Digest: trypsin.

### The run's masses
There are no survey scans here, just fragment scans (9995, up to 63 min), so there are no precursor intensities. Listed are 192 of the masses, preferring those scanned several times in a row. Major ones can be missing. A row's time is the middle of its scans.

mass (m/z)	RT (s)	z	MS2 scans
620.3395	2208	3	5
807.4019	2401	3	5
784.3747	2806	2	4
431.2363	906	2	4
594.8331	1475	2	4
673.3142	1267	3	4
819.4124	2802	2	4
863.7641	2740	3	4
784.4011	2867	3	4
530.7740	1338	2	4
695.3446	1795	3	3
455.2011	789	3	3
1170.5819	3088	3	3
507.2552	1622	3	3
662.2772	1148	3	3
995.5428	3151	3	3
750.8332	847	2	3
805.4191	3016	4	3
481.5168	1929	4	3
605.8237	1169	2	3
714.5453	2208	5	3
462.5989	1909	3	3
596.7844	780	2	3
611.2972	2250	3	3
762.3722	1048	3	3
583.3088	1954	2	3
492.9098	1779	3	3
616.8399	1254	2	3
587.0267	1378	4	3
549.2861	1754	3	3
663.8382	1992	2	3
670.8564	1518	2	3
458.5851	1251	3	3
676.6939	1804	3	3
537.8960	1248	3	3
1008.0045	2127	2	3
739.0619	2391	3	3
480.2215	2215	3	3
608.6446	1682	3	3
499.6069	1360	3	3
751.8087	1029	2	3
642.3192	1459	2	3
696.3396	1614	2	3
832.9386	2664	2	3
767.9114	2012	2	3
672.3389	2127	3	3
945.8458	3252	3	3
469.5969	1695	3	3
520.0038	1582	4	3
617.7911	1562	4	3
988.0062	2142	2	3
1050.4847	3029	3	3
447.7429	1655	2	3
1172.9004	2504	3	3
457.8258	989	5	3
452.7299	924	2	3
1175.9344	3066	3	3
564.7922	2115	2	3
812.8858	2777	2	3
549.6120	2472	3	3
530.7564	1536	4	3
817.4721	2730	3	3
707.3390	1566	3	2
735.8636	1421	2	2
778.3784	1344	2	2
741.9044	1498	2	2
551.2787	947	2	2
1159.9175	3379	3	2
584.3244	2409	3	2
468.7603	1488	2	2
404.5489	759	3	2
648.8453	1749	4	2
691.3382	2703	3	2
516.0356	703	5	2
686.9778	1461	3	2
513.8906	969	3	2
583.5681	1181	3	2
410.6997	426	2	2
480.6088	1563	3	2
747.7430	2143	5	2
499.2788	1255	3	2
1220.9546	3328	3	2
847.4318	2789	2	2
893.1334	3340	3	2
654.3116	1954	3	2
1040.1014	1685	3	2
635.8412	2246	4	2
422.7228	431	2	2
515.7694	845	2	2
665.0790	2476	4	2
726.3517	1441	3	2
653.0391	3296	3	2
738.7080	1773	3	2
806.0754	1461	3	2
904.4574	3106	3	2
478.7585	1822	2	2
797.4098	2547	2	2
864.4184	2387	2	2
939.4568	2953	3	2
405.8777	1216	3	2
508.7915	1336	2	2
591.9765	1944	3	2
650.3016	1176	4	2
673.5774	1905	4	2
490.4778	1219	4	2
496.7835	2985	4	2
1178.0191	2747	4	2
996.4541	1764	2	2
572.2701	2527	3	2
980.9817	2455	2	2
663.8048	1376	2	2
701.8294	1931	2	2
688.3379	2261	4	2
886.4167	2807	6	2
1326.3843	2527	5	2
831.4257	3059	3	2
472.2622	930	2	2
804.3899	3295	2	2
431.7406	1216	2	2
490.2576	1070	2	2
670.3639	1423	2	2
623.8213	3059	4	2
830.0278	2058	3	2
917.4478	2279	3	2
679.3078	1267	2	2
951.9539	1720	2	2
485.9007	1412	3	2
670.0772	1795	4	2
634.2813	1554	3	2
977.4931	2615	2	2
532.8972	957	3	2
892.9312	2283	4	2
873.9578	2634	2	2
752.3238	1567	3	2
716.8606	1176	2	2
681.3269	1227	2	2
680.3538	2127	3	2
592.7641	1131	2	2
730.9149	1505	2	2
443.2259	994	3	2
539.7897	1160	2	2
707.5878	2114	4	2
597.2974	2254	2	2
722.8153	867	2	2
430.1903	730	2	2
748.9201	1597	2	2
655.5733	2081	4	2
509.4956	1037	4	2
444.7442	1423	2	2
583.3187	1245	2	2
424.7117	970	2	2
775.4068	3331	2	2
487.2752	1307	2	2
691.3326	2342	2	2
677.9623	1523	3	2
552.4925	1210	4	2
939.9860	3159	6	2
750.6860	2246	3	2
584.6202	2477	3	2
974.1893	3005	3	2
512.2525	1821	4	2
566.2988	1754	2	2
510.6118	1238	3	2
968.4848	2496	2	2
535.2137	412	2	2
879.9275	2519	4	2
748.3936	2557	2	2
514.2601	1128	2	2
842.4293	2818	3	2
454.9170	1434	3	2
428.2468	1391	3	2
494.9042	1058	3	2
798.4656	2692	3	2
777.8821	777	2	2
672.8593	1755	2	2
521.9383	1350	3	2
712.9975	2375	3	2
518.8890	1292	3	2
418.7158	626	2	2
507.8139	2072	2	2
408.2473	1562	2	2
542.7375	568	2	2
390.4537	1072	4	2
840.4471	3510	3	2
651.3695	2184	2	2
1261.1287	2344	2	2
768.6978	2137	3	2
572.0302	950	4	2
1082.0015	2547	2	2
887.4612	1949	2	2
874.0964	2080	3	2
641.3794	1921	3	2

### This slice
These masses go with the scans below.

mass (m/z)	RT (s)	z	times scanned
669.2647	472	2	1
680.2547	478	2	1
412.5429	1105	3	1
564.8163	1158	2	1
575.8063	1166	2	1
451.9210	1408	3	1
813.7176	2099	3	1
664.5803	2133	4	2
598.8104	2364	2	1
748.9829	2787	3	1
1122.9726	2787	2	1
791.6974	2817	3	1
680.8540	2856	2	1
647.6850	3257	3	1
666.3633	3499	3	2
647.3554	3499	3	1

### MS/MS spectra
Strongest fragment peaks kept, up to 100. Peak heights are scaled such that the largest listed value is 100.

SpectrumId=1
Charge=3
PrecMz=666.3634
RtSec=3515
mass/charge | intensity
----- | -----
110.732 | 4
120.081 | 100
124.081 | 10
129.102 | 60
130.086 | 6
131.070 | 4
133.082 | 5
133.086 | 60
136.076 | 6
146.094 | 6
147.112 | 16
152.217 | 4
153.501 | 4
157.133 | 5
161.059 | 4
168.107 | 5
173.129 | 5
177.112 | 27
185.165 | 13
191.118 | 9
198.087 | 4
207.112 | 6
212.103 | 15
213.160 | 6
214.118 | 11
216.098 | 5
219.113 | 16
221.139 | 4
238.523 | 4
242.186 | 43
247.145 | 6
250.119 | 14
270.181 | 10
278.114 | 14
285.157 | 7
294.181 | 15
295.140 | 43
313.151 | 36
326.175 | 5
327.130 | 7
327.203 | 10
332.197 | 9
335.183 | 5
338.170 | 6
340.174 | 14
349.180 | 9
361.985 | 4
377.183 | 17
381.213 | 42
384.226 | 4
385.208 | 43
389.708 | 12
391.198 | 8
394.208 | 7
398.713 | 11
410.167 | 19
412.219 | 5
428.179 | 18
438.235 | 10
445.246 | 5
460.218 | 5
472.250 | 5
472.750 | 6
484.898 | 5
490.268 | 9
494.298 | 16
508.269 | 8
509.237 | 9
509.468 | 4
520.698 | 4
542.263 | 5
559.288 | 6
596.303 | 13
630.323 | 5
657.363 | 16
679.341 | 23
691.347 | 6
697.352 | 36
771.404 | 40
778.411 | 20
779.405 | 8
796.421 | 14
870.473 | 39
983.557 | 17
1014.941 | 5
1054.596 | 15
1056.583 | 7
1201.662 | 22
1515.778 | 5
Peptide: (+57.02)-VLDPNTVFALVNYISFK
ID confidence: leaning, 65%
Not ruled out: VLD(+57.02)PNTVFALVNYISFK (doubtful, 5%)
Explained peaks under the best match: 147.112 (y1), 294.181 (y2), 381.213 (y3), 494.298 (y4), 657.363 (y5), 771.404 (y6), 870.473 (y7), 983.557 (y8), 1054.596 (y9), 1201.662 (y10), 270.181 (b2), 385.208 (b3), 596.303 (b5), 697.352 (b6), 796.421 (b7), 130.086 (y1-NH3), 679.341 (b6-H2O), 778.411 (b7-H2O), 129.102 (a1), 242.186 (a2), 185.165 (int(LV-CO)), 191.118 (int(FA-CO)), 198.087 (int(NT-H2O)), 212.103 (int(PN)), 213.160 (int(LV)), 214.118 (int(VN)), 216.098 (int(NT)), 219.113 (int(FA)), 247.145 (int(VF)), 250.119 (int(NY-CO)), 278.114 (int(NY)), 295.140 (int(PNT-H2O)), 313.151 (int(PNT)), 327.130 (int(DPN)), 327.203 (int(LVN)), 332.197 (int(FAL)), 377.183 (int(VNY)), 391.198 (int(NYI)), 412.219 (int(PNTV)), 428.179 (int(DPNT)), 490.268 (int(LVNY)), 559.288 (int(PNTVF)), 630.323 (int(PNTVFA)), 120.081 (immonium F), 136.076 (immonium Y)

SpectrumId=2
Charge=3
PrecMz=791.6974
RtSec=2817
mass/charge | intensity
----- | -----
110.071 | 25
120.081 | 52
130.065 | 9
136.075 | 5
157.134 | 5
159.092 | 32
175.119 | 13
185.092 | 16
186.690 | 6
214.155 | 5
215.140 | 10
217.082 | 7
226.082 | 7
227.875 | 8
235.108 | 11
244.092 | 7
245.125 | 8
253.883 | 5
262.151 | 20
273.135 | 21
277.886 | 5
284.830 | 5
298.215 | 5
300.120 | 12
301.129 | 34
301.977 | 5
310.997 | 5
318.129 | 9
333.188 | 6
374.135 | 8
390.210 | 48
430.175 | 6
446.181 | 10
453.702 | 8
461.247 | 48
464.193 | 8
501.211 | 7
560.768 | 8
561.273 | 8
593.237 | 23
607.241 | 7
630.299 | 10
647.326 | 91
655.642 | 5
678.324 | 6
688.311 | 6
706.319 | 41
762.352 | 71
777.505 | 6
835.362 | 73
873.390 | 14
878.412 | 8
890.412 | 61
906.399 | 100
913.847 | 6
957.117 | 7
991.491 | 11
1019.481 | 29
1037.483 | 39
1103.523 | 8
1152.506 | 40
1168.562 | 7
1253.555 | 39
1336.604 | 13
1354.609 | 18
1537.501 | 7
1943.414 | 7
Peptide: HYYELEALTTDFQDWAGASR
ID confidence: confident, 99%
Not ruled out: none close
Explained peaks: 175.119 (y1), 262.151 (y2), 333.188 (y3), 390.210 (y4), 461.247 (y5), 647.326 (y6), 762.352 (y7), 890.412 (y8), 1037.483 (y9), 1152.506 (y10), 1253.555 (y11), 1354.609 (y12), 301.129 (b2), 464.193 (b3), 593.237 (b4), 706.319 (b5), 835.362 (b6), 906.399 (b7), 453.702 (b7++), 1019.481 (b8), 560.768 (b9++), 1336.604 (b11), 245.125 (y2-NH3), 630.299 (y6-NH3), 873.390 (y8-NH3), 446.181 (b3-H2O), 688.311 (b5-H2O), 273.135 (a2), 678.324 (a5), 991.491 (a8), 215.140 (int(LT)), 217.082 (int(TD)), 244.092 (int(QD)), 300.120 (int(TTD-H2O)), 318.129 (int(TTD)), 430.175 (int(QDW)), 501.211 (int(QDWA)), 110.071 (immonium H), 120.081 (immonium F), 136.075 (immonium Y), 159.092 (immonium W), 561.273 (b9++ 13C)

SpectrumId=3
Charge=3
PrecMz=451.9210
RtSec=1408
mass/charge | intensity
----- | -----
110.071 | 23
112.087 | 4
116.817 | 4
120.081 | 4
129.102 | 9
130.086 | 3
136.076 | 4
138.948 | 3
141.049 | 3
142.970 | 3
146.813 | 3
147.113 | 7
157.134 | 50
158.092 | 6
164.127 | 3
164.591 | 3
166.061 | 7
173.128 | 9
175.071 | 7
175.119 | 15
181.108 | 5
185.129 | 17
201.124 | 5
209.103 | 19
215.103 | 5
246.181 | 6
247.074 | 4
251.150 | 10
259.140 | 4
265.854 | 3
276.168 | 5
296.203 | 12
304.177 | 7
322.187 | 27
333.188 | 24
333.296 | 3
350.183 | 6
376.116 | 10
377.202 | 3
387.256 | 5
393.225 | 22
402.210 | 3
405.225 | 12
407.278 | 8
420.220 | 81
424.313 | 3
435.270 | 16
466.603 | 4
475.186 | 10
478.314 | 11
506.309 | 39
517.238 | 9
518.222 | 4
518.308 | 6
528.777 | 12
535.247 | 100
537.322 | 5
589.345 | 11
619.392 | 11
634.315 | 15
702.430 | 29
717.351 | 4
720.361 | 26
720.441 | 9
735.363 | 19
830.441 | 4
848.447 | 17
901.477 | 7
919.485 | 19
Peptide: IAIHALTVDSGTR
ID confidence: confident, 99%
Not ruled out: none close
Explained peaks: 175.119 (y1), 276.168 (y2), 333.188 (y3), 420.220 (y4), 535.247 (y5), 634.315 (y6), 735.363 (y7), 848.447 (y8), 919.485 (y9), 528.777 (y10++), 185.129 (b2), 435.270 (b4), 506.309 (b5), 619.392 (b6), 720.441 (b7), 158.092 (y1-NH3), 259.140 (y2-NH3), 402.210 (y4-H2O), 517.238 (y5-H2O), 518.222 (y5-NH3), 717.351 (y7-H2O), 830.441 (y8-H2O), 901.477 (y9-H2O), 702.430 (b7-H2O), 157.134 (a2), 407.278 (a4), 478.314 (a5), 173.128 (int(TV-CO)), 181.108 (int(HA-CO)), 201.124 (int(TV)), 209.103 (int(HA)), 215.103 (int(VD)), 251.150 (int(IH)), 322.187 (int(AIH)), 393.225 (int(AIHA)), 110.071 (immonium H), 112.087 (immonium R-NH3)

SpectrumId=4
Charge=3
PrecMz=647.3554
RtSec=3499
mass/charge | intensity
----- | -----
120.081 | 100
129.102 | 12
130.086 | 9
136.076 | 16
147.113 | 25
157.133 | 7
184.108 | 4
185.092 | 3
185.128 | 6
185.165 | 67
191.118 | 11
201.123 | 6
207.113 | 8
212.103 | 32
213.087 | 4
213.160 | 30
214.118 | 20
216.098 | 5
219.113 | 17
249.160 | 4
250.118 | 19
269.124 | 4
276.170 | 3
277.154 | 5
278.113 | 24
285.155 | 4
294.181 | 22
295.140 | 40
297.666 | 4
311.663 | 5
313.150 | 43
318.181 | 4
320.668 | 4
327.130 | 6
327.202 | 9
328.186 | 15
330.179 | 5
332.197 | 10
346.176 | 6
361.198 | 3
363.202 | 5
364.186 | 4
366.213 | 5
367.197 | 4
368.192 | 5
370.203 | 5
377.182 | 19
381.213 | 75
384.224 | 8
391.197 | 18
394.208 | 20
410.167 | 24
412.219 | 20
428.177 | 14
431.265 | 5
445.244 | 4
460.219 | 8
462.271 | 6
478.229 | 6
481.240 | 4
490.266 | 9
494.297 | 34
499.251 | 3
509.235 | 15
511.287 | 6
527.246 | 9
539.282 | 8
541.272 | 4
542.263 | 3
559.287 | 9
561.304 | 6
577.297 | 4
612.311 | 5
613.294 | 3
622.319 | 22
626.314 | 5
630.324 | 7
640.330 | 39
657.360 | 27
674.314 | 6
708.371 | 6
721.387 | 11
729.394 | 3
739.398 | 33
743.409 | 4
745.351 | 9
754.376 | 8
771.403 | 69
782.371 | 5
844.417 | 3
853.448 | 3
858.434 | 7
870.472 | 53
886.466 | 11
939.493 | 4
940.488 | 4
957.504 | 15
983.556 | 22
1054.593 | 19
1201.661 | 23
Peptide: VLDPNTVFALVNYISFK
ID confidence: confident, 99%
Not ruled out: none close
Explained peaks: 147.113 (y1), 294.181 (y2), 381.213 (y3), 494.297 (y4), 657.360 (y5), 771.403 (y6), 870.472 (y7), 983.556 (y8), 1054.593 (y9), 1201.661 (y10), 213.160 (b2), 328.186 (b3), 539.282 (b5), 640.330 (b6), 739.398 (b7), 886.466 (b8), 957.504 (b9), 129.102 (y1-H2O), 130.086 (y1-NH3), 276.170 (y2-H2O), 277.154 (y2-NH3), 363.202 (y3-H2O), 364.186 (y3-NH3), 320.668 (y5-NH3++), 754.376 (y6-NH3), 853.448 (y7-NH3), 622.319 (b6-H2O), 721.387 (b7-H2O), 939.493 (b9-H2O), 185.165 (a2), 511.287 (a5), 157.133 (int(AL-CO)), 184.108 (int(PN-CO)), 185.092 (int(DP-CO)), 185.128 (int(AL)), 191.118 (int(FA-CO)), 201.123 (int(TV)), 212.103 (int(PN)), 213.087 (int(DP)), 214.118 (int(VN)), 216.098 (int(NT)), 219.113 (int(FA)), 250.118 (int(NY-CO)), 278.113 (int(NY)), 295.140 (int(PNT-H2O)), 313.150 (int(PNT)), 318.181 (int(VFA)), 327.130 (int(DPN)), 327.202 (int(LVN)), 332.197 (int(FAL)), 377.182 (int(VNY)), 391.197 (int(NYI)), 412.219 (int(PNTV)), 428.177 (int(DPNT)), 431.265 (int(VFAL)), 478.229 (int(NYIS)), 490.266 (int(LVNY)), 559.287 (int(PNTVF)), 630.324 (int(PNTVFA)), 120.081 (immonium F), 136.076 (immonium Y)

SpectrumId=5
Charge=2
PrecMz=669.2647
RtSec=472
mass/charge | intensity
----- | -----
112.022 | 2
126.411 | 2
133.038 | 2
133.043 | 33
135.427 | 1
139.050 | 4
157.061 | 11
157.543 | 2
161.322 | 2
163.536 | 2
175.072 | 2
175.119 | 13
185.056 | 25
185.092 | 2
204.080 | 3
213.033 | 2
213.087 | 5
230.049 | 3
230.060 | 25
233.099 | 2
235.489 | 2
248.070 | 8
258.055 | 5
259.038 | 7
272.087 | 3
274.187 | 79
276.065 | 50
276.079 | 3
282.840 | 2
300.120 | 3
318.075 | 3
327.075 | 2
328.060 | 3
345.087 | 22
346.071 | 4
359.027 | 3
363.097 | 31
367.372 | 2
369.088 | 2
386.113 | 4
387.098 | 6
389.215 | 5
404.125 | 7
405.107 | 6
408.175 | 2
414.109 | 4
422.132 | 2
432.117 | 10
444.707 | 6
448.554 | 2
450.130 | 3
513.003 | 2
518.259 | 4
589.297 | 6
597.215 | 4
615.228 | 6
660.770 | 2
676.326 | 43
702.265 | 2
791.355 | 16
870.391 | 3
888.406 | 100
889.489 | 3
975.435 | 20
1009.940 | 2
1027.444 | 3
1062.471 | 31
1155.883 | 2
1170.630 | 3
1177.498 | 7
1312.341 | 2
Peptide: C(+57.02)DSSPDSAEDVR
ID confidence: confident, 99%
Not ruled out: none close
Explained peaks: 175.119 (y1), 274.187 (y2), 389.215 (y3), 518.259 (y4), 589.297 (y5), 676.326 (y6), 791.355 (y7), 888.406 (y8), 444.707 (y8++), 975.435 (y9), 1062.471 (y10), 1177.498 (y11), 276.065 (b2), 363.097 (b3), 450.130 (b4), 870.391 (y8-H2O), 258.055 (b2-H2O), 345.087 (b3-H2O), 432.117 (b4-H2O), 133.043 (a1), 248.070 (a2), 422.132 (a4), 157.061 (int(SS-H2O)), 175.072 (int(SS)), 185.092 (int(SP)), 213.087 (int(PD)), 300.120 (int(SPD)), 615.228 (int(PDSAED))

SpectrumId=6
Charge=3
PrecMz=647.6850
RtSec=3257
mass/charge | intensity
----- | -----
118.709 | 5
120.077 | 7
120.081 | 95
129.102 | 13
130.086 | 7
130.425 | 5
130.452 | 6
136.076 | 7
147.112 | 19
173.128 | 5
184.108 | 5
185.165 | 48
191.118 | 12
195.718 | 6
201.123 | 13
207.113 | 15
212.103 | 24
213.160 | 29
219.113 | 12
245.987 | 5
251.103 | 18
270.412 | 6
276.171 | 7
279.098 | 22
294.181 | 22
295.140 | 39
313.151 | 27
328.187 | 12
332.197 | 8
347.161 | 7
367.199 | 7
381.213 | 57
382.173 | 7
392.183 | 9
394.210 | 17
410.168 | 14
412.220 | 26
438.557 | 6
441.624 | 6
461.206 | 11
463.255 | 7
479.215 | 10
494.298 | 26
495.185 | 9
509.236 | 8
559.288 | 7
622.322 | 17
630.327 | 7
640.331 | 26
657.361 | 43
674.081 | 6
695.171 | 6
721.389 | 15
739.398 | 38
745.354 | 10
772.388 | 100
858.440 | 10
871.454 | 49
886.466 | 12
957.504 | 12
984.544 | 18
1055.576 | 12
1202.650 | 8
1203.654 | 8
Against scan 4, this peptide measures about 0.99 Da heavier. Shared peaks include that scan's b7, b8, b9, y1, y2, y3, y4 and y5. Shifted by that mass: scan 4's y6 to 772.388, y7 to 871.454, y8 to 984.544, y9 to 1055.576, y10 to 1202.650.
Peptide: VLDPNTVFALVN(+0.98)YISFK
ID confidence: confident, 99%
Not ruled out: none close
Explained peaks: 147.112 (y1), 294.181 (y2), 381.213 (y3), 494.298 (y4), 657.361 (y5), 772.388 (y6), 871.454 (y7), 984.544 (y8), 1055.576 (y9), 1202.650 (y10), 213.160 (b2), 328.187 (b3), 640.331 (b6), 739.398 (b7), 886.466 (b8), 957.504 (b9), 129.102 (y1-H2O), 130.086 (y1-NH3), 276.171 (y2-H2O), 622.322 (b6-H2O), 721.389 (b7-H2O), 185.165 (a2), 173.128 (int(TV-CO)), 184.108 (int(PN-CO)), 191.118 (int(FA-CO)), 201.123 (int(TV)), 212.103 (int(PN)), 219.113 (int(FA)), 251.103 (int(N(+0.98)Y-CO)), 279.098 (int(N(+0.98)Y)), 295.140 (int(PNT-H2O)), 313.151 (int(PNT)), 332.197 (int(FAL)), 392.183 (int(N(+0.98)YI)), 412.220 (int(PNTV)), 479.215 (int(N(+0.98)YIS)), 559.288 (int(PNTVF)), 630.327 (int(PNTVFA)), 120.081 (immonium F), 136.076 (immonium Y), 1203.654 (y10 13C)

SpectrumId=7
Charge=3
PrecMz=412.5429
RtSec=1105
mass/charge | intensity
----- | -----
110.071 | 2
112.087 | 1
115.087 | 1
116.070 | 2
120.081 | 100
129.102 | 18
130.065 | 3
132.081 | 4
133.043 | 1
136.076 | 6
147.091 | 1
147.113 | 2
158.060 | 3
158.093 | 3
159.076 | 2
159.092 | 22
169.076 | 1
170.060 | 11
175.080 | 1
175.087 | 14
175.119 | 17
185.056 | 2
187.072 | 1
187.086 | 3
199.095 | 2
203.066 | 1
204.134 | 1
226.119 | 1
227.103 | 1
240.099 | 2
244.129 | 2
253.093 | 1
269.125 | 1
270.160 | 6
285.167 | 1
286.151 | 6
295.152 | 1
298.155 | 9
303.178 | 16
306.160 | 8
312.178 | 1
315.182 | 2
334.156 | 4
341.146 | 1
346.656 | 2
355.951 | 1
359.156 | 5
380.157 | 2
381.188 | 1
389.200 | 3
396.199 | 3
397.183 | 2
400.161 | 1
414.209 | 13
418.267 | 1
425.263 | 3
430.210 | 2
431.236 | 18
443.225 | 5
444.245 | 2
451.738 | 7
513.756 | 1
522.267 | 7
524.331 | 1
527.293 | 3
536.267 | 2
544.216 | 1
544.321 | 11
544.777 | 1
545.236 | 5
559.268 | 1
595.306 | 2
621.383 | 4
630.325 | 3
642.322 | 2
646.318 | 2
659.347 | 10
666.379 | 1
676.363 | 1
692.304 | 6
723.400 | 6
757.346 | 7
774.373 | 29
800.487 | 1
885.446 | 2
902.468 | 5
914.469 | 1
Peptide: FWKDDLQQR
ID confidence: confident, 99%
Not ruled out: none close
Explained peaks: 175.119 (y1), 303.178 (y2), 431.236 (y3), 544.321 (y4), 659.347 (y5), 774.373 (y6), 902.468 (y7), 451.738 (y7++), 544.777 (y8++), 334.156 (b2), 692.304 (b5), 346.656 (b5++), 158.093 (y1-NH3), 285.167 (y2-H2O), 286.151 (y2-NH3), 414.209 (y3-NH3), 527.293 (y4-NH3), 642.322 (y5-NH3), 757.346 (y6-NH3), 885.446 (y7-NH3), 443.225 (y7-NH3++), 536.267 (y8-NH3++), 559.268 (b4-H2O), 306.160 (a2), 244.129 (int(KD)), 315.182 (int(WK)), 359.156 (int(KDD)), 430.210 (int(WKD)), 545.236 (int(WKDD)), 112.087 (immonium R-NH3), 120.081 (immonium F), 159.092 (immonium W)

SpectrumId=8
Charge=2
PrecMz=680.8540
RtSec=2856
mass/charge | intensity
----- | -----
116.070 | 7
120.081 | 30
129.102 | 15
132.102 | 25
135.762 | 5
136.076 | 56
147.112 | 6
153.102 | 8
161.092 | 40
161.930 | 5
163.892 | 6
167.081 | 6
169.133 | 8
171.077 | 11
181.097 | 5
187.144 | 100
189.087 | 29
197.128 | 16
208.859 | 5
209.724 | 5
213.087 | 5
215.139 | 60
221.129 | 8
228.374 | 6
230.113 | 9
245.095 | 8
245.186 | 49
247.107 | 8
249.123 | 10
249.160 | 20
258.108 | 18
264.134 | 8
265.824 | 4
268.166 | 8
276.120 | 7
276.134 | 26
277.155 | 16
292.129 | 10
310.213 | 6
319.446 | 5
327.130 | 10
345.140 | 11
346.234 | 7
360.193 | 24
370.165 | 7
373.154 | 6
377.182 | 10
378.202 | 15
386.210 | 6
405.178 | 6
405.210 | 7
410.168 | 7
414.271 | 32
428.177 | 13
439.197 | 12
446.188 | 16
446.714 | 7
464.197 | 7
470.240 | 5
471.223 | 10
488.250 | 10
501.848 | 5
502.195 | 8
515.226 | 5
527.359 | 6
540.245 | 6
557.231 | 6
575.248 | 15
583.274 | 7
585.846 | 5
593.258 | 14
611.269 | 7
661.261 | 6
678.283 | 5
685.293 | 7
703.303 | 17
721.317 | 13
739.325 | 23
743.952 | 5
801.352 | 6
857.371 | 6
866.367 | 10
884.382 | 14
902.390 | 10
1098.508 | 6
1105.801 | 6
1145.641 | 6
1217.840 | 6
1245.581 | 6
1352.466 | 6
Peptide: TSSSTFQYITLL
ID confidence: confident, 99%
Not ruled out: none close
Explained peaks: 132.102 (y1), 245.186 (y2), 346.234 (y3), 189.087 (b2), 276.120 (b3), 464.197 (b5), 611.269 (b6), 739.325 (b7), 902.390 (b8), 171.077 (b2-H2O), 258.108 (b3-H2O), 345.140 (b4-H2O), 446.188 (b5-H2O), 593.258 (b6-H2O), 721.317 (b7-H2O), 884.382 (b8-H2O), 1098.508 (b10-H2O), 161.092 (a2), 583.274 (a6), 360.193 (int(YIT-H2O)), 377.182 (int(TFQ)), 378.202 (int(YIT)), 405.210 (int(QYI)), 439.197 (int(FQY)), 540.245 (int(TFQY)), 120.081 (immonium F), 136.076 (immonium Y)

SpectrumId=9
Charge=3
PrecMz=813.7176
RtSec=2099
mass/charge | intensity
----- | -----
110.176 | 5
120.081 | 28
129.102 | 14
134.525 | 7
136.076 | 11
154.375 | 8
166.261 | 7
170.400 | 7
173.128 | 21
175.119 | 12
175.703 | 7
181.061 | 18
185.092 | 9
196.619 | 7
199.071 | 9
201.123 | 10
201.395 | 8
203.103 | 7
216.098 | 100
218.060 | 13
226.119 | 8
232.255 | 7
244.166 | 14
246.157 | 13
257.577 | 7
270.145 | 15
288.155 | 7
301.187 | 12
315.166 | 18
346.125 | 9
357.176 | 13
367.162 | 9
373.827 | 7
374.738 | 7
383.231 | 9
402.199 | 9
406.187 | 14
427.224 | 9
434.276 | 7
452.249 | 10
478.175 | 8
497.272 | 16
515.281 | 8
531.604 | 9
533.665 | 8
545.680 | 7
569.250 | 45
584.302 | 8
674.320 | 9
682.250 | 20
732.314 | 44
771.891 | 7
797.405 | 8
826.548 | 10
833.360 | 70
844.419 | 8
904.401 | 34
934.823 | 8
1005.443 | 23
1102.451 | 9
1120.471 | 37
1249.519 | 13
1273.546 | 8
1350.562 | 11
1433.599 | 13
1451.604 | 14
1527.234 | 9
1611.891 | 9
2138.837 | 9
Peptide: SQVSLSLSSVTTEDTATYYC(+57.02)AR
ID confidence: confident, 99%
Not ruled out: none close
Explained peaks: 175.119 (y1), 246.157 (y2), 406.187 (y3), 569.250 (y4), 732.314 (y5), 833.360 (y6), 904.401 (y7), 1005.443 (y8), 1120.471 (y9), 1249.519 (y10), 1350.562 (y11), 1451.604 (y12), 216.098 (b2), 315.166 (b3), 402.199 (b4), 515.281 (b5), 1433.599 (y12-H2O), 199.071 (b2-NH3), 497.272 (b5-H2O), 584.302 (b6-H2O), 173.128 (int(SL-CO)), 185.092 (int(TT-H2O)), 201.123 (int(SL)), 203.103 (int(TT)), 270.145 (int(SLS-H2O)), 288.155 (int(SLS)), 346.125 (int(TED)), 136.076 (immonium Y)

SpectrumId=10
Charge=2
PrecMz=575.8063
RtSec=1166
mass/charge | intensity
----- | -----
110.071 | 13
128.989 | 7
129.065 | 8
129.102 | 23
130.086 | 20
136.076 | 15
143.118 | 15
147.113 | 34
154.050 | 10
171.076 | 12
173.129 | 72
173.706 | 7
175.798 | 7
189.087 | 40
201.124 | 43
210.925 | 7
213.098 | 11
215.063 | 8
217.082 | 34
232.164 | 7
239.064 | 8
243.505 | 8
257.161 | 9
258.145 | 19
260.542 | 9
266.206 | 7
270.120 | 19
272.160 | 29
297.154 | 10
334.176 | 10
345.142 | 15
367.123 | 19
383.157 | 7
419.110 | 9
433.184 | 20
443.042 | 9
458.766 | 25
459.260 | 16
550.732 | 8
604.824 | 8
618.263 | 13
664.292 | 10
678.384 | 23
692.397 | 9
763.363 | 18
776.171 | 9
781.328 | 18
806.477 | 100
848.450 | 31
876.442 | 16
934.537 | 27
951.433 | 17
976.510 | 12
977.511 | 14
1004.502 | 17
Peptide: unidentified

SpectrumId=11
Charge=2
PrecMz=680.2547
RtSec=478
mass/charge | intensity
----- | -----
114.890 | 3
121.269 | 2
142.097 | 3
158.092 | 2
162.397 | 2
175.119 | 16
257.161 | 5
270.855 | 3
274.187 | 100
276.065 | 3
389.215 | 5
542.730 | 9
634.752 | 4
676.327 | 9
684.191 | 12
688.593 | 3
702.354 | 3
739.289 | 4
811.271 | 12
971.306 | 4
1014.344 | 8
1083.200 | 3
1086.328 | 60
Peptide: C(+57.02)DSSPDSAEDVR and a sodium ion in place of a proton (+21.982 Da), position not fixed by the fragments
ID confidence: tentative, 40%
Not ruled out: none close
Explained peaks: 175.119 (y1), 274.187 (y2), 389.215 (y3), 676.327 (y6), 542.730 (y10++), 276.065 (b2), 684.191 (b6), 971.306 (b9), 1086.328 (b10), 158.092 (y1-NH3), 257.161 (y2-NH3)

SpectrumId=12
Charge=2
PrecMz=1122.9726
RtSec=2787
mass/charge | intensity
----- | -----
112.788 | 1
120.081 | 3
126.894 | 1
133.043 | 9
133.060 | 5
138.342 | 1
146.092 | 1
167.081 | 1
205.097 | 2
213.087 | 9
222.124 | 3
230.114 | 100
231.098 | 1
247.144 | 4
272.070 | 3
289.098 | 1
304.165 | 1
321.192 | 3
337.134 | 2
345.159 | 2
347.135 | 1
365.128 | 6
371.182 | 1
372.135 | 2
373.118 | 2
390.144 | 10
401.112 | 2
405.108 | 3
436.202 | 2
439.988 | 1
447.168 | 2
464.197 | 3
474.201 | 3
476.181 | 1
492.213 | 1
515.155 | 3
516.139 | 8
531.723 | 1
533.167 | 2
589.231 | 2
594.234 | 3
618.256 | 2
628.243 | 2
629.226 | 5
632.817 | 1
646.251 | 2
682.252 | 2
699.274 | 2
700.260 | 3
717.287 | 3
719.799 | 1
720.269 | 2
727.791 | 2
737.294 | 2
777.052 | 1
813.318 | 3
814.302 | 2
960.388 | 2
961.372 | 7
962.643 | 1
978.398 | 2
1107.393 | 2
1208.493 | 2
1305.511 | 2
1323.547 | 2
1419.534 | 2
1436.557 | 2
Peptide: QC(+57.02)EDLANFTENMVVFGC(+57.02)PN
ID confidence: confident, 99%
Not ruled out: none close
Explained peaks: 133.060 (y1), 230.114 (y2), 390.144 (y3), 447.168 (y4), 594.234 (y5), 289.098 (b2), 533.167 (b4), 646.251 (b5), 717.287 (b6), 978.398 (b8), 1208.493 (b10), 213.087 (y2-NH3), 372.135 (y3-H2O), 373.118 (y3-NH3), 272.070 (b2-NH3), 401.112 (b3-NH3), 515.155 (b4-H2O), 516.139 (b4-NH3), 628.243 (b5-H2O), 629.226 (b5-NH3), 699.274 (b6-H2O), 700.260 (b6-NH3), 813.318 (b7-H2O), 814.302 (b7-NH3), 960.388 (b8-H2O), 961.372 (b8-NH3), 1305.511 (b11-NH3), 1436.557 (b12-NH3), 618.256 (a5), 205.097 (int(FG)), 231.098 (int(TE)), 247.144 (int(VF)), 304.165 (int(VFG)), 345.159 (int(NMV)), 365.128 (int(FGC(+57.02))), 405.108 (int(C(+57.02)ED)), 464.197 (int(VFGC(+57.02))), 474.201 (int(ENMV)), 476.181 (int(TENM)), 120.081 (immonium F), 133.043 (immonium C(cam))

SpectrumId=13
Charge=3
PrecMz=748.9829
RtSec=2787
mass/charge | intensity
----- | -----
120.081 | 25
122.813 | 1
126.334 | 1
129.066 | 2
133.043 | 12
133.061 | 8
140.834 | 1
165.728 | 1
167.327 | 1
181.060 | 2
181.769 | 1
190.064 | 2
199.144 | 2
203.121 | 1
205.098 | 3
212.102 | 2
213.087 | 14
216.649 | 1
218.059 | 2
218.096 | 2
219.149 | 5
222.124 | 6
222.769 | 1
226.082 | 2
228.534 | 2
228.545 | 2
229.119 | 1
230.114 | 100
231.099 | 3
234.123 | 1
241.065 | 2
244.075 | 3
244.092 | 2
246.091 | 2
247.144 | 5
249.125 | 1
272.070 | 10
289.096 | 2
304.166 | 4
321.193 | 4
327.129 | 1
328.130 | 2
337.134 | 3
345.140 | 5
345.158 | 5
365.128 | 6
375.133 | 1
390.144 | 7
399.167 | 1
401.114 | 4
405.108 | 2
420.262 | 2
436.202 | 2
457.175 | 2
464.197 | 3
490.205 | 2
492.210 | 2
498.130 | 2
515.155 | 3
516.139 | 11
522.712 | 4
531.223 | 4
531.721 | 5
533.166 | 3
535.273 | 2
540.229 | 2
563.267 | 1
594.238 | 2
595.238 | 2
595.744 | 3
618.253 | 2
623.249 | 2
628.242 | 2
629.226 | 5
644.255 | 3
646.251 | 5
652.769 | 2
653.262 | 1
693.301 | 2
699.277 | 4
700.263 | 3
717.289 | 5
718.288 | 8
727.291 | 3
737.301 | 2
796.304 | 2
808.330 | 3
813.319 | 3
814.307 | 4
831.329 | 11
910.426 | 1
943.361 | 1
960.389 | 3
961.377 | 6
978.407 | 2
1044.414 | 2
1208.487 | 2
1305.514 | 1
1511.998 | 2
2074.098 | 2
Same neutral mass as scan 12, in a different charge state and at about the same time. Shared peaks include scan 12's b5, b6, b8, b10, y1, y2, y3 and y5.
Peptide: QC(+57.02)EDLANFTENMVVFGC(+57.02)PN
ID confidence: confident, 99%
Not ruled out: none close
Explained peaks: 133.061 (y1), 230.114 (y2), 390.144 (y3), 594.238 (y5), 693.301 (y6), 289.096 (b2), 533.166 (b4), 646.251 (b5), 717.289 (b6), 831.329 (b7), 978.407 (b8), 1208.487 (b10), 212.102 (y2-H2O), 213.087 (y2-NH3), 272.070 (b2-NH3), 401.114 (b3-NH3), 515.155 (b4-H2O), 516.139 (b4-NH3), 628.242 (b5-H2O), 629.226 (b5-NH3), 699.277 (b6-H2O), 700.263 (b6-NH3), 813.319 (b7-H2O), 814.307 (b7-NH3), 960.389 (b8-H2O), 961.377 (b8-NH3), 1305.514 (b11-NH3), 618.253 (a5), 190.064 (int(GC(+57.02)-CO)), 199.144 (int(VV)), 205.098 (int(FG)), 218.059 (int(GC(+57.02))), 218.096 (int(NM-CO)), 219.149 (int(VF-CO)), 226.082 (int(EN-H2O)), 229.119 (int(DL)), 231.099 (int(TE)), 244.092 (int(EN)), 246.091 (int(NM)), 247.144 (int(VF)), 249.125 (int(FT)), 304.166 (int(VFG)), 327.129 (int(TEN-H2O)), 345.140 (int(TEN)), 345.158 (int(NMV)), 365.128 (int(FGC(+57.02))), 375.133 (int(ENM)), 405.108 (int(C(+57.02)ED)), 464.197 (int(VFGC(+57.02))), 492.210 (int(NFTE)), 120.081 (immonium F), 133.043 (immonium C(cam))

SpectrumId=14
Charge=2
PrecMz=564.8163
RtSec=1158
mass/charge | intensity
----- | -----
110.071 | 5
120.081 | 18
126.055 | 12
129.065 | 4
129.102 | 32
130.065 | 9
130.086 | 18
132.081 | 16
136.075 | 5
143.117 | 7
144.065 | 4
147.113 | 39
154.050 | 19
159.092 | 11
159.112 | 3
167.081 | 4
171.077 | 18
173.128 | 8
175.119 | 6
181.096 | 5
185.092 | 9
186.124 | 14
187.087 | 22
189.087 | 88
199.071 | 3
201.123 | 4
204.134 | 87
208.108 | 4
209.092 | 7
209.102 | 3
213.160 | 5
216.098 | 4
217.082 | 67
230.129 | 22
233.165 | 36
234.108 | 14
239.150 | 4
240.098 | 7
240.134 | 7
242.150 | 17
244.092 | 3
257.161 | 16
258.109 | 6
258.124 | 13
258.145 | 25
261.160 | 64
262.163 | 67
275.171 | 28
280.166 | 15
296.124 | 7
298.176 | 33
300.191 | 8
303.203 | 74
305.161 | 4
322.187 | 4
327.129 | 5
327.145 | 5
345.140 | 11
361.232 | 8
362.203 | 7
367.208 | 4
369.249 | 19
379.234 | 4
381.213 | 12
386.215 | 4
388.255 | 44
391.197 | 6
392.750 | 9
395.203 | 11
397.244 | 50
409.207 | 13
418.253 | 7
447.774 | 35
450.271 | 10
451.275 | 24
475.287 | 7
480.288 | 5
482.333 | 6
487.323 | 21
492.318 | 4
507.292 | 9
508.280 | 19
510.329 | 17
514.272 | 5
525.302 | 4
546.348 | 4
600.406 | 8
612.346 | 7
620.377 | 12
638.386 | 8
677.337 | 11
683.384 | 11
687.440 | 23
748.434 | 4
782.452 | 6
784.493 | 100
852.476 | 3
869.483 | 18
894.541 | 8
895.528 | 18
Peptide: SEQPSLVIQK
ID confidence: confident, 99%
Not ruled out: none close
Explained peaks: 147.113 (y1), 275.171 (y2), 388.255 (y3), 487.323 (y4), 600.406 (y5), 687.440 (y6), 784.493 (y7), 392.750 (y7++), 217.082 (b2), 345.140 (b3), 129.102 (y1-H2O), 130.086 (y1-NH3), 257.161 (y2-H2O), 258.145 (y2-NH3), 894.541 (y8-H2O), 895.528 (y8-NH3), 447.774 (y8-H2O++), 199.071 (b2-H2O), 327.129 (b3-H2O), 189.087 (a2), 280.166 (int(PSL-H2O)), 298.176 (int(PSL)), 300.191 (int(SLV)), 397.244 (int(PSLV)), 510.329 (int(PSLVI)), 638.386 (int(PSLVIQ))

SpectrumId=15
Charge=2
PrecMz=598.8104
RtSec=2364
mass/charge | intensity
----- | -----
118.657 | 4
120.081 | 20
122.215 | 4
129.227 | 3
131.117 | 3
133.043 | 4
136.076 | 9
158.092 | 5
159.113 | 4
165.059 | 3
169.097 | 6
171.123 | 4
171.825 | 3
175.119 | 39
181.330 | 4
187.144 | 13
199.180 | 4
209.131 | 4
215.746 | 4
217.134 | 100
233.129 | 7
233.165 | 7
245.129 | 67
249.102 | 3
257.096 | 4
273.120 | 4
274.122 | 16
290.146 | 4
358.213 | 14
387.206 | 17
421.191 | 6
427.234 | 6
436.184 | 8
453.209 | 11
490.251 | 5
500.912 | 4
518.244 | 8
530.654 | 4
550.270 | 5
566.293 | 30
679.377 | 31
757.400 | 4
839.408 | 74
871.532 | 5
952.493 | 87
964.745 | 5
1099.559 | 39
Peptide: PFLC(+57.02)ILYDR
ID confidence: confident, 99%
Not ruled out: none close
Explained peaks: 175.119 (y1), 290.146 (y2), 453.209 (y3), 566.293 (y4), 679.377 (y5), 839.408 (y6), 952.493 (y7), 1099.559 (y8), 245.129 (b2), 358.213 (b3), 518.244 (b4), 158.092 (y1-NH3), 273.120 (y2-NH3), 436.184 (y3-NH3), 217.134 (a2), 490.251 (a4), 274.122 (int(LC(+57.02))), 387.206 (int(LC(+57.02)I)), 421.191 (int(FLC(+57.02))), 550.270 (int(C(+57.02)ILY)), 120.081 (immonium F), 133.043 (immonium C(cam)), 136.076 (immonium Y)

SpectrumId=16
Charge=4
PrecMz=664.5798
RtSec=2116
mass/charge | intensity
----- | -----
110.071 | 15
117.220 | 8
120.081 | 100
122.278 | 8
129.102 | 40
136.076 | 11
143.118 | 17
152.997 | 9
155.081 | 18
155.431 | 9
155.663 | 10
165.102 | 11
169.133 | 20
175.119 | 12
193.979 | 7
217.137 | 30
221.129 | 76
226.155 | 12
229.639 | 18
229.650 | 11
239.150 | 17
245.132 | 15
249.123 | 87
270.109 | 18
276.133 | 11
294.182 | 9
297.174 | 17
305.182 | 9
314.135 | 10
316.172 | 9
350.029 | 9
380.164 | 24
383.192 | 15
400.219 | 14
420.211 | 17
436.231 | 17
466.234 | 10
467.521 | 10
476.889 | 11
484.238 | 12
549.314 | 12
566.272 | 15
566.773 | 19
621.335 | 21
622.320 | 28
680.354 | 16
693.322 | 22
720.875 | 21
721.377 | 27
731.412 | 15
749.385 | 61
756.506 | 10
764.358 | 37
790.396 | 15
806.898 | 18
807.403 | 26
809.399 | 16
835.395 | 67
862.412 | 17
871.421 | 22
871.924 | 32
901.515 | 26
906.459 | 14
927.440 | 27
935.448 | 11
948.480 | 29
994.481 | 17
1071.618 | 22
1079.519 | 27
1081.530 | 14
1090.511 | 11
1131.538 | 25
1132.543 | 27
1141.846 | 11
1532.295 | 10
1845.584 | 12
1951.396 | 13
Peptide: QKPDGIFQEDGPVIH(+57.02)QEMIGGFR
ID confidence: tentative, 55%
Not ruled out: QKPDGIFQEDGPVIHQE(+57.02)MIGGFR (doubtful, 10%)
Explained peaks under the best match: 175.119 (y1), 436.231 (y4), 549.314 (y5), 680.354 (y6), 809.399 (y7), 1131.538 (y9), 566.272 (y9++), 720.875 (y12++), 749.385 (y13++), 806.898 (y14++), 871.421 (y15++), 935.448 (y16++), 862.412 (y15-H2O++), 239.150 (b2-H2O), 120.081 (b2-H2O++), 621.335 (b6-H2O), 622.320 (b6-NH3), 270.109 (int(PDG)), 383.192 (int(PDGI)), 110.071 (immonium H), 566.773 (y9++ 13C), 721.377 (y12++ 13C), 807.403 (y14++ 13C), 871.924 (y15++ 13C), 1132.543 (y9 13C)

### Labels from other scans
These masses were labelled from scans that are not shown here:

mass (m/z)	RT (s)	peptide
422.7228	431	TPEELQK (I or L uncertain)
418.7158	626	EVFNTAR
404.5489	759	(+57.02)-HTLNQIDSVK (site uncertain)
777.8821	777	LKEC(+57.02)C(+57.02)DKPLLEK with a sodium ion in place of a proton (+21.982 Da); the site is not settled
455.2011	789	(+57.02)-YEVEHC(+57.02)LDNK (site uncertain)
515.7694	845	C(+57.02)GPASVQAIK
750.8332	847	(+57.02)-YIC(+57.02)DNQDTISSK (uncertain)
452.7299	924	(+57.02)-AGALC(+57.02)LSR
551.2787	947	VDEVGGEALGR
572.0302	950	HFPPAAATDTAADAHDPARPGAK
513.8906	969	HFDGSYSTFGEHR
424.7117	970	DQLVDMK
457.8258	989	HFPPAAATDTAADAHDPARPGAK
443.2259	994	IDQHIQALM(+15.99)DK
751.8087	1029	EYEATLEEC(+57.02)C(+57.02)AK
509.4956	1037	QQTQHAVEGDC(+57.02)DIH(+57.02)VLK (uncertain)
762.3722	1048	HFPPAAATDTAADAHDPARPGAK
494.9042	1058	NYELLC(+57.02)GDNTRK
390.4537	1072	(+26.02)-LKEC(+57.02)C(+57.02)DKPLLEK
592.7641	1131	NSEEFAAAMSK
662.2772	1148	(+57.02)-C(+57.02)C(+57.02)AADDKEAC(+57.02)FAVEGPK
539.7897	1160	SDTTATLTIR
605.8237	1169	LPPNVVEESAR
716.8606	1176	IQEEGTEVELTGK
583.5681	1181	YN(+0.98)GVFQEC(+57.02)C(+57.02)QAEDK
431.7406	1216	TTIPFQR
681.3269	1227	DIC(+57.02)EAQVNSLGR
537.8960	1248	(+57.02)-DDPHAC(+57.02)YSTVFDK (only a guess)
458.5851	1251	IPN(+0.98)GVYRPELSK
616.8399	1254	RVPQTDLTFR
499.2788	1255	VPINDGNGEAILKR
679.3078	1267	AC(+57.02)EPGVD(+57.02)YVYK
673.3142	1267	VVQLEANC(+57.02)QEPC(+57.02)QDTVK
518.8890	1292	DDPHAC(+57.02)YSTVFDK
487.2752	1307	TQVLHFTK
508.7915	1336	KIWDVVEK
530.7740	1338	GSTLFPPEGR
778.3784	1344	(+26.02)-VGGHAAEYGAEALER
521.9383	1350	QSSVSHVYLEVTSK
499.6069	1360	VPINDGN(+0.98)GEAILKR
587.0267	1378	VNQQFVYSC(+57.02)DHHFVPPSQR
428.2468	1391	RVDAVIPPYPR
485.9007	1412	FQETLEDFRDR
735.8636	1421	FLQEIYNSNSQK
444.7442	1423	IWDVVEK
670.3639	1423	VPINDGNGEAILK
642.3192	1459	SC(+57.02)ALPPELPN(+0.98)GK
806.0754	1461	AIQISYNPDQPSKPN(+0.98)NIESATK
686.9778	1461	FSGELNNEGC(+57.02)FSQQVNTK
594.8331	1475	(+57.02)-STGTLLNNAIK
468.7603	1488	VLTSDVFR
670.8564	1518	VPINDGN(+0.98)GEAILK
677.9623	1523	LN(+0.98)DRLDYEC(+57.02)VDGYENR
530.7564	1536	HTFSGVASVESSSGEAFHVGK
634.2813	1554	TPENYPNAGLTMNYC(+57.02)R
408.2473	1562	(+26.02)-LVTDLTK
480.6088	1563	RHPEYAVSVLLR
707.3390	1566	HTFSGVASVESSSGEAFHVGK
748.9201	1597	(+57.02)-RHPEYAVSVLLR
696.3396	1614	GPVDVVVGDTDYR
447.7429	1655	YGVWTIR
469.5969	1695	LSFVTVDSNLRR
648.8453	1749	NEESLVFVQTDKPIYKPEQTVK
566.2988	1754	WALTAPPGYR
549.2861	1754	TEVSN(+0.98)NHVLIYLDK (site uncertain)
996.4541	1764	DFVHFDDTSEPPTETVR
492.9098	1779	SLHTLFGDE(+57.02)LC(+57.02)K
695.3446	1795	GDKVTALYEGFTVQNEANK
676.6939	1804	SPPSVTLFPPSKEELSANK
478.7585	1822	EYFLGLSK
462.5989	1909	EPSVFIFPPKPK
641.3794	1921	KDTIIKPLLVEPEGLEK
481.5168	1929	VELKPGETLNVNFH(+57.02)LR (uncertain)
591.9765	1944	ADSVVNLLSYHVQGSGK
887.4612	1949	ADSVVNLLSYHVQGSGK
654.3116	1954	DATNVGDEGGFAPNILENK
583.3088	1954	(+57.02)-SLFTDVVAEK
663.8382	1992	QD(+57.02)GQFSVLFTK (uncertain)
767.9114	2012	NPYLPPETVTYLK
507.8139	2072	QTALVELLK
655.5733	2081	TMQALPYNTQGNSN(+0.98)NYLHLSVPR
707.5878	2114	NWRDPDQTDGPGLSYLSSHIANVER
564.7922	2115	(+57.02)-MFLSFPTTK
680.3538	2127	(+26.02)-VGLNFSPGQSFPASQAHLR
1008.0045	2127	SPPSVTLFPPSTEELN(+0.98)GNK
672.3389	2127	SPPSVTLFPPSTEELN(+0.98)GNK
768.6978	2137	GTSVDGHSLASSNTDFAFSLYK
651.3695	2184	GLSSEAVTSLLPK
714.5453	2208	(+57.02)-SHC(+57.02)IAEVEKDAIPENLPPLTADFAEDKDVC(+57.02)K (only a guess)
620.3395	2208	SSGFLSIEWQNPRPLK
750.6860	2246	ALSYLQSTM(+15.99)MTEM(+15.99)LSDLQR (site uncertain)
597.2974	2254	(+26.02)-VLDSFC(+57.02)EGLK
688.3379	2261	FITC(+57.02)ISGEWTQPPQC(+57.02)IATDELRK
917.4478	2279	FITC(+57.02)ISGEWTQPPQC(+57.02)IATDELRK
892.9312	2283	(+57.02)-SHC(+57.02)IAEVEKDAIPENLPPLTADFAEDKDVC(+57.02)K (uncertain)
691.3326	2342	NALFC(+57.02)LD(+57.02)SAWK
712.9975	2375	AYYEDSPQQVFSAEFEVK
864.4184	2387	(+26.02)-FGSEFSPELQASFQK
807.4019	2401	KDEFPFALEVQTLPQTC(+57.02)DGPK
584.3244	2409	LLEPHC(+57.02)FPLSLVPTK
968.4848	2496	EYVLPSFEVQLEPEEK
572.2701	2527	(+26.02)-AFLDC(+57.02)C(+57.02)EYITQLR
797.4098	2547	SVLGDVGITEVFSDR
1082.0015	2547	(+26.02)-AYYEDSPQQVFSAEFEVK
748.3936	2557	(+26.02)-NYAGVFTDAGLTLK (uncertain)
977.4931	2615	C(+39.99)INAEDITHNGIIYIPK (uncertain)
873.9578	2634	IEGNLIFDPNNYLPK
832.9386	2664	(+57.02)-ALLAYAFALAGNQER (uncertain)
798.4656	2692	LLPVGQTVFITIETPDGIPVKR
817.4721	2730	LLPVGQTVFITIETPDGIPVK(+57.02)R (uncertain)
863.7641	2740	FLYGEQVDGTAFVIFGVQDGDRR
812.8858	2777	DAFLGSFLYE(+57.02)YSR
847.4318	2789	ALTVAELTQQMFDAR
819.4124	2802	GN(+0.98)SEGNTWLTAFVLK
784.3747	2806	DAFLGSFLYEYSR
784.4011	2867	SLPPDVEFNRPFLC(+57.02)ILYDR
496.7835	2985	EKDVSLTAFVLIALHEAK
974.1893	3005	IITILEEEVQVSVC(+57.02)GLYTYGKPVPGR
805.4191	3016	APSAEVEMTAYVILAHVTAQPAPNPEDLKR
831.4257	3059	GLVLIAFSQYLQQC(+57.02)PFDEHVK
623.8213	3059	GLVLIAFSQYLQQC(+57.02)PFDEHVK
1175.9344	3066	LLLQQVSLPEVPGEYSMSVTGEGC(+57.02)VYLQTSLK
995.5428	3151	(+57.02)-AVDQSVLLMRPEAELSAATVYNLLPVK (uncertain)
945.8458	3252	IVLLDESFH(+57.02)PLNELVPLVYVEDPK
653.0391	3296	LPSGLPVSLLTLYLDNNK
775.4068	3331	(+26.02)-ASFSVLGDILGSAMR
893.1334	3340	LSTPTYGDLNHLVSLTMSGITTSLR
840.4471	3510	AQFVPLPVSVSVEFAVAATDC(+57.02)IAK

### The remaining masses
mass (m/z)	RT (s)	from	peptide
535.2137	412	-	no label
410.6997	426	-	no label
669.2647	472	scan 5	C(+57.02)DSSPDSAEDVR
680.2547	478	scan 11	C(+57.02)DSSPDSAEDVR, carrying a sodium ion in place of a proton (+21.982 Da) at an undetermined site (only a guess)
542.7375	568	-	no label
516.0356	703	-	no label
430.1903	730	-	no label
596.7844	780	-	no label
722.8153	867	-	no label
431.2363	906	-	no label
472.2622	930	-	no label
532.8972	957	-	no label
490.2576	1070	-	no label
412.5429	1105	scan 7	FWKDDLQQR
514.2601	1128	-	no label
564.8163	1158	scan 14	SEQPSLVIQK
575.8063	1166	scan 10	no label
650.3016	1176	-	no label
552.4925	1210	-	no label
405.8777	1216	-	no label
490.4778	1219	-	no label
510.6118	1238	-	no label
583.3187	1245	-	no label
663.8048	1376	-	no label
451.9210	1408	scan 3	IAIHALTVDSGTR
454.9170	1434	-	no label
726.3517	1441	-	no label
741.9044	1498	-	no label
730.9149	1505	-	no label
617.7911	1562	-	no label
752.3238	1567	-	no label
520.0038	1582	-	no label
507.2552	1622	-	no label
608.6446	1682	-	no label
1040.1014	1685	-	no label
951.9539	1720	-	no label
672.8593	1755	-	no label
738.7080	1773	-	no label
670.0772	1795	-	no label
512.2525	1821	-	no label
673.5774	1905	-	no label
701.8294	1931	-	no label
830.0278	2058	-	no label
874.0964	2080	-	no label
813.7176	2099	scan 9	SQVSLSLSSVTTEDTATYYC(+57.02)AR
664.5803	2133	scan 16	QKPDGIFQEDGPVIH(+57.02)QEMIGGFR (uncertain)
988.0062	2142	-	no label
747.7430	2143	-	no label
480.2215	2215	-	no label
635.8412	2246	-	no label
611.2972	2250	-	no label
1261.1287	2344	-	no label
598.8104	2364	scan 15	PFLC(+57.02)ILYDR
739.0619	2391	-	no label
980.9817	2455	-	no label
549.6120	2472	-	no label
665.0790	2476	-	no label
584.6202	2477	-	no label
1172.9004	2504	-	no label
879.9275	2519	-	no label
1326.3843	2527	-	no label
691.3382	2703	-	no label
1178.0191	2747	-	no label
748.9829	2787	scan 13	QC(+57.02)EDLANFTENMVVFGC(+57.02)PN
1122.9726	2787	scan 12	QC(+57.02)EDLANFTENMVVFGC(+57.02)PN
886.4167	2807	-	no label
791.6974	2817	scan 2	HYYELEALTTDFQDWAGASR
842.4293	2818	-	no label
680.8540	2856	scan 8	TSSSTFQYITLL
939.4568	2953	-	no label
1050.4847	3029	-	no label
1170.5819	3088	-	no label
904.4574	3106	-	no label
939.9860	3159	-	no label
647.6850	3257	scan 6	VLDPNTVFALVN(+0.98)YISFK
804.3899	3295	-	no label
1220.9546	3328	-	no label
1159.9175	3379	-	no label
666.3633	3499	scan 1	(+57.02)-VLDPNTVFALVNYISFK (uncertain)
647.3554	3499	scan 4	VLDPNTVFALVNYISFK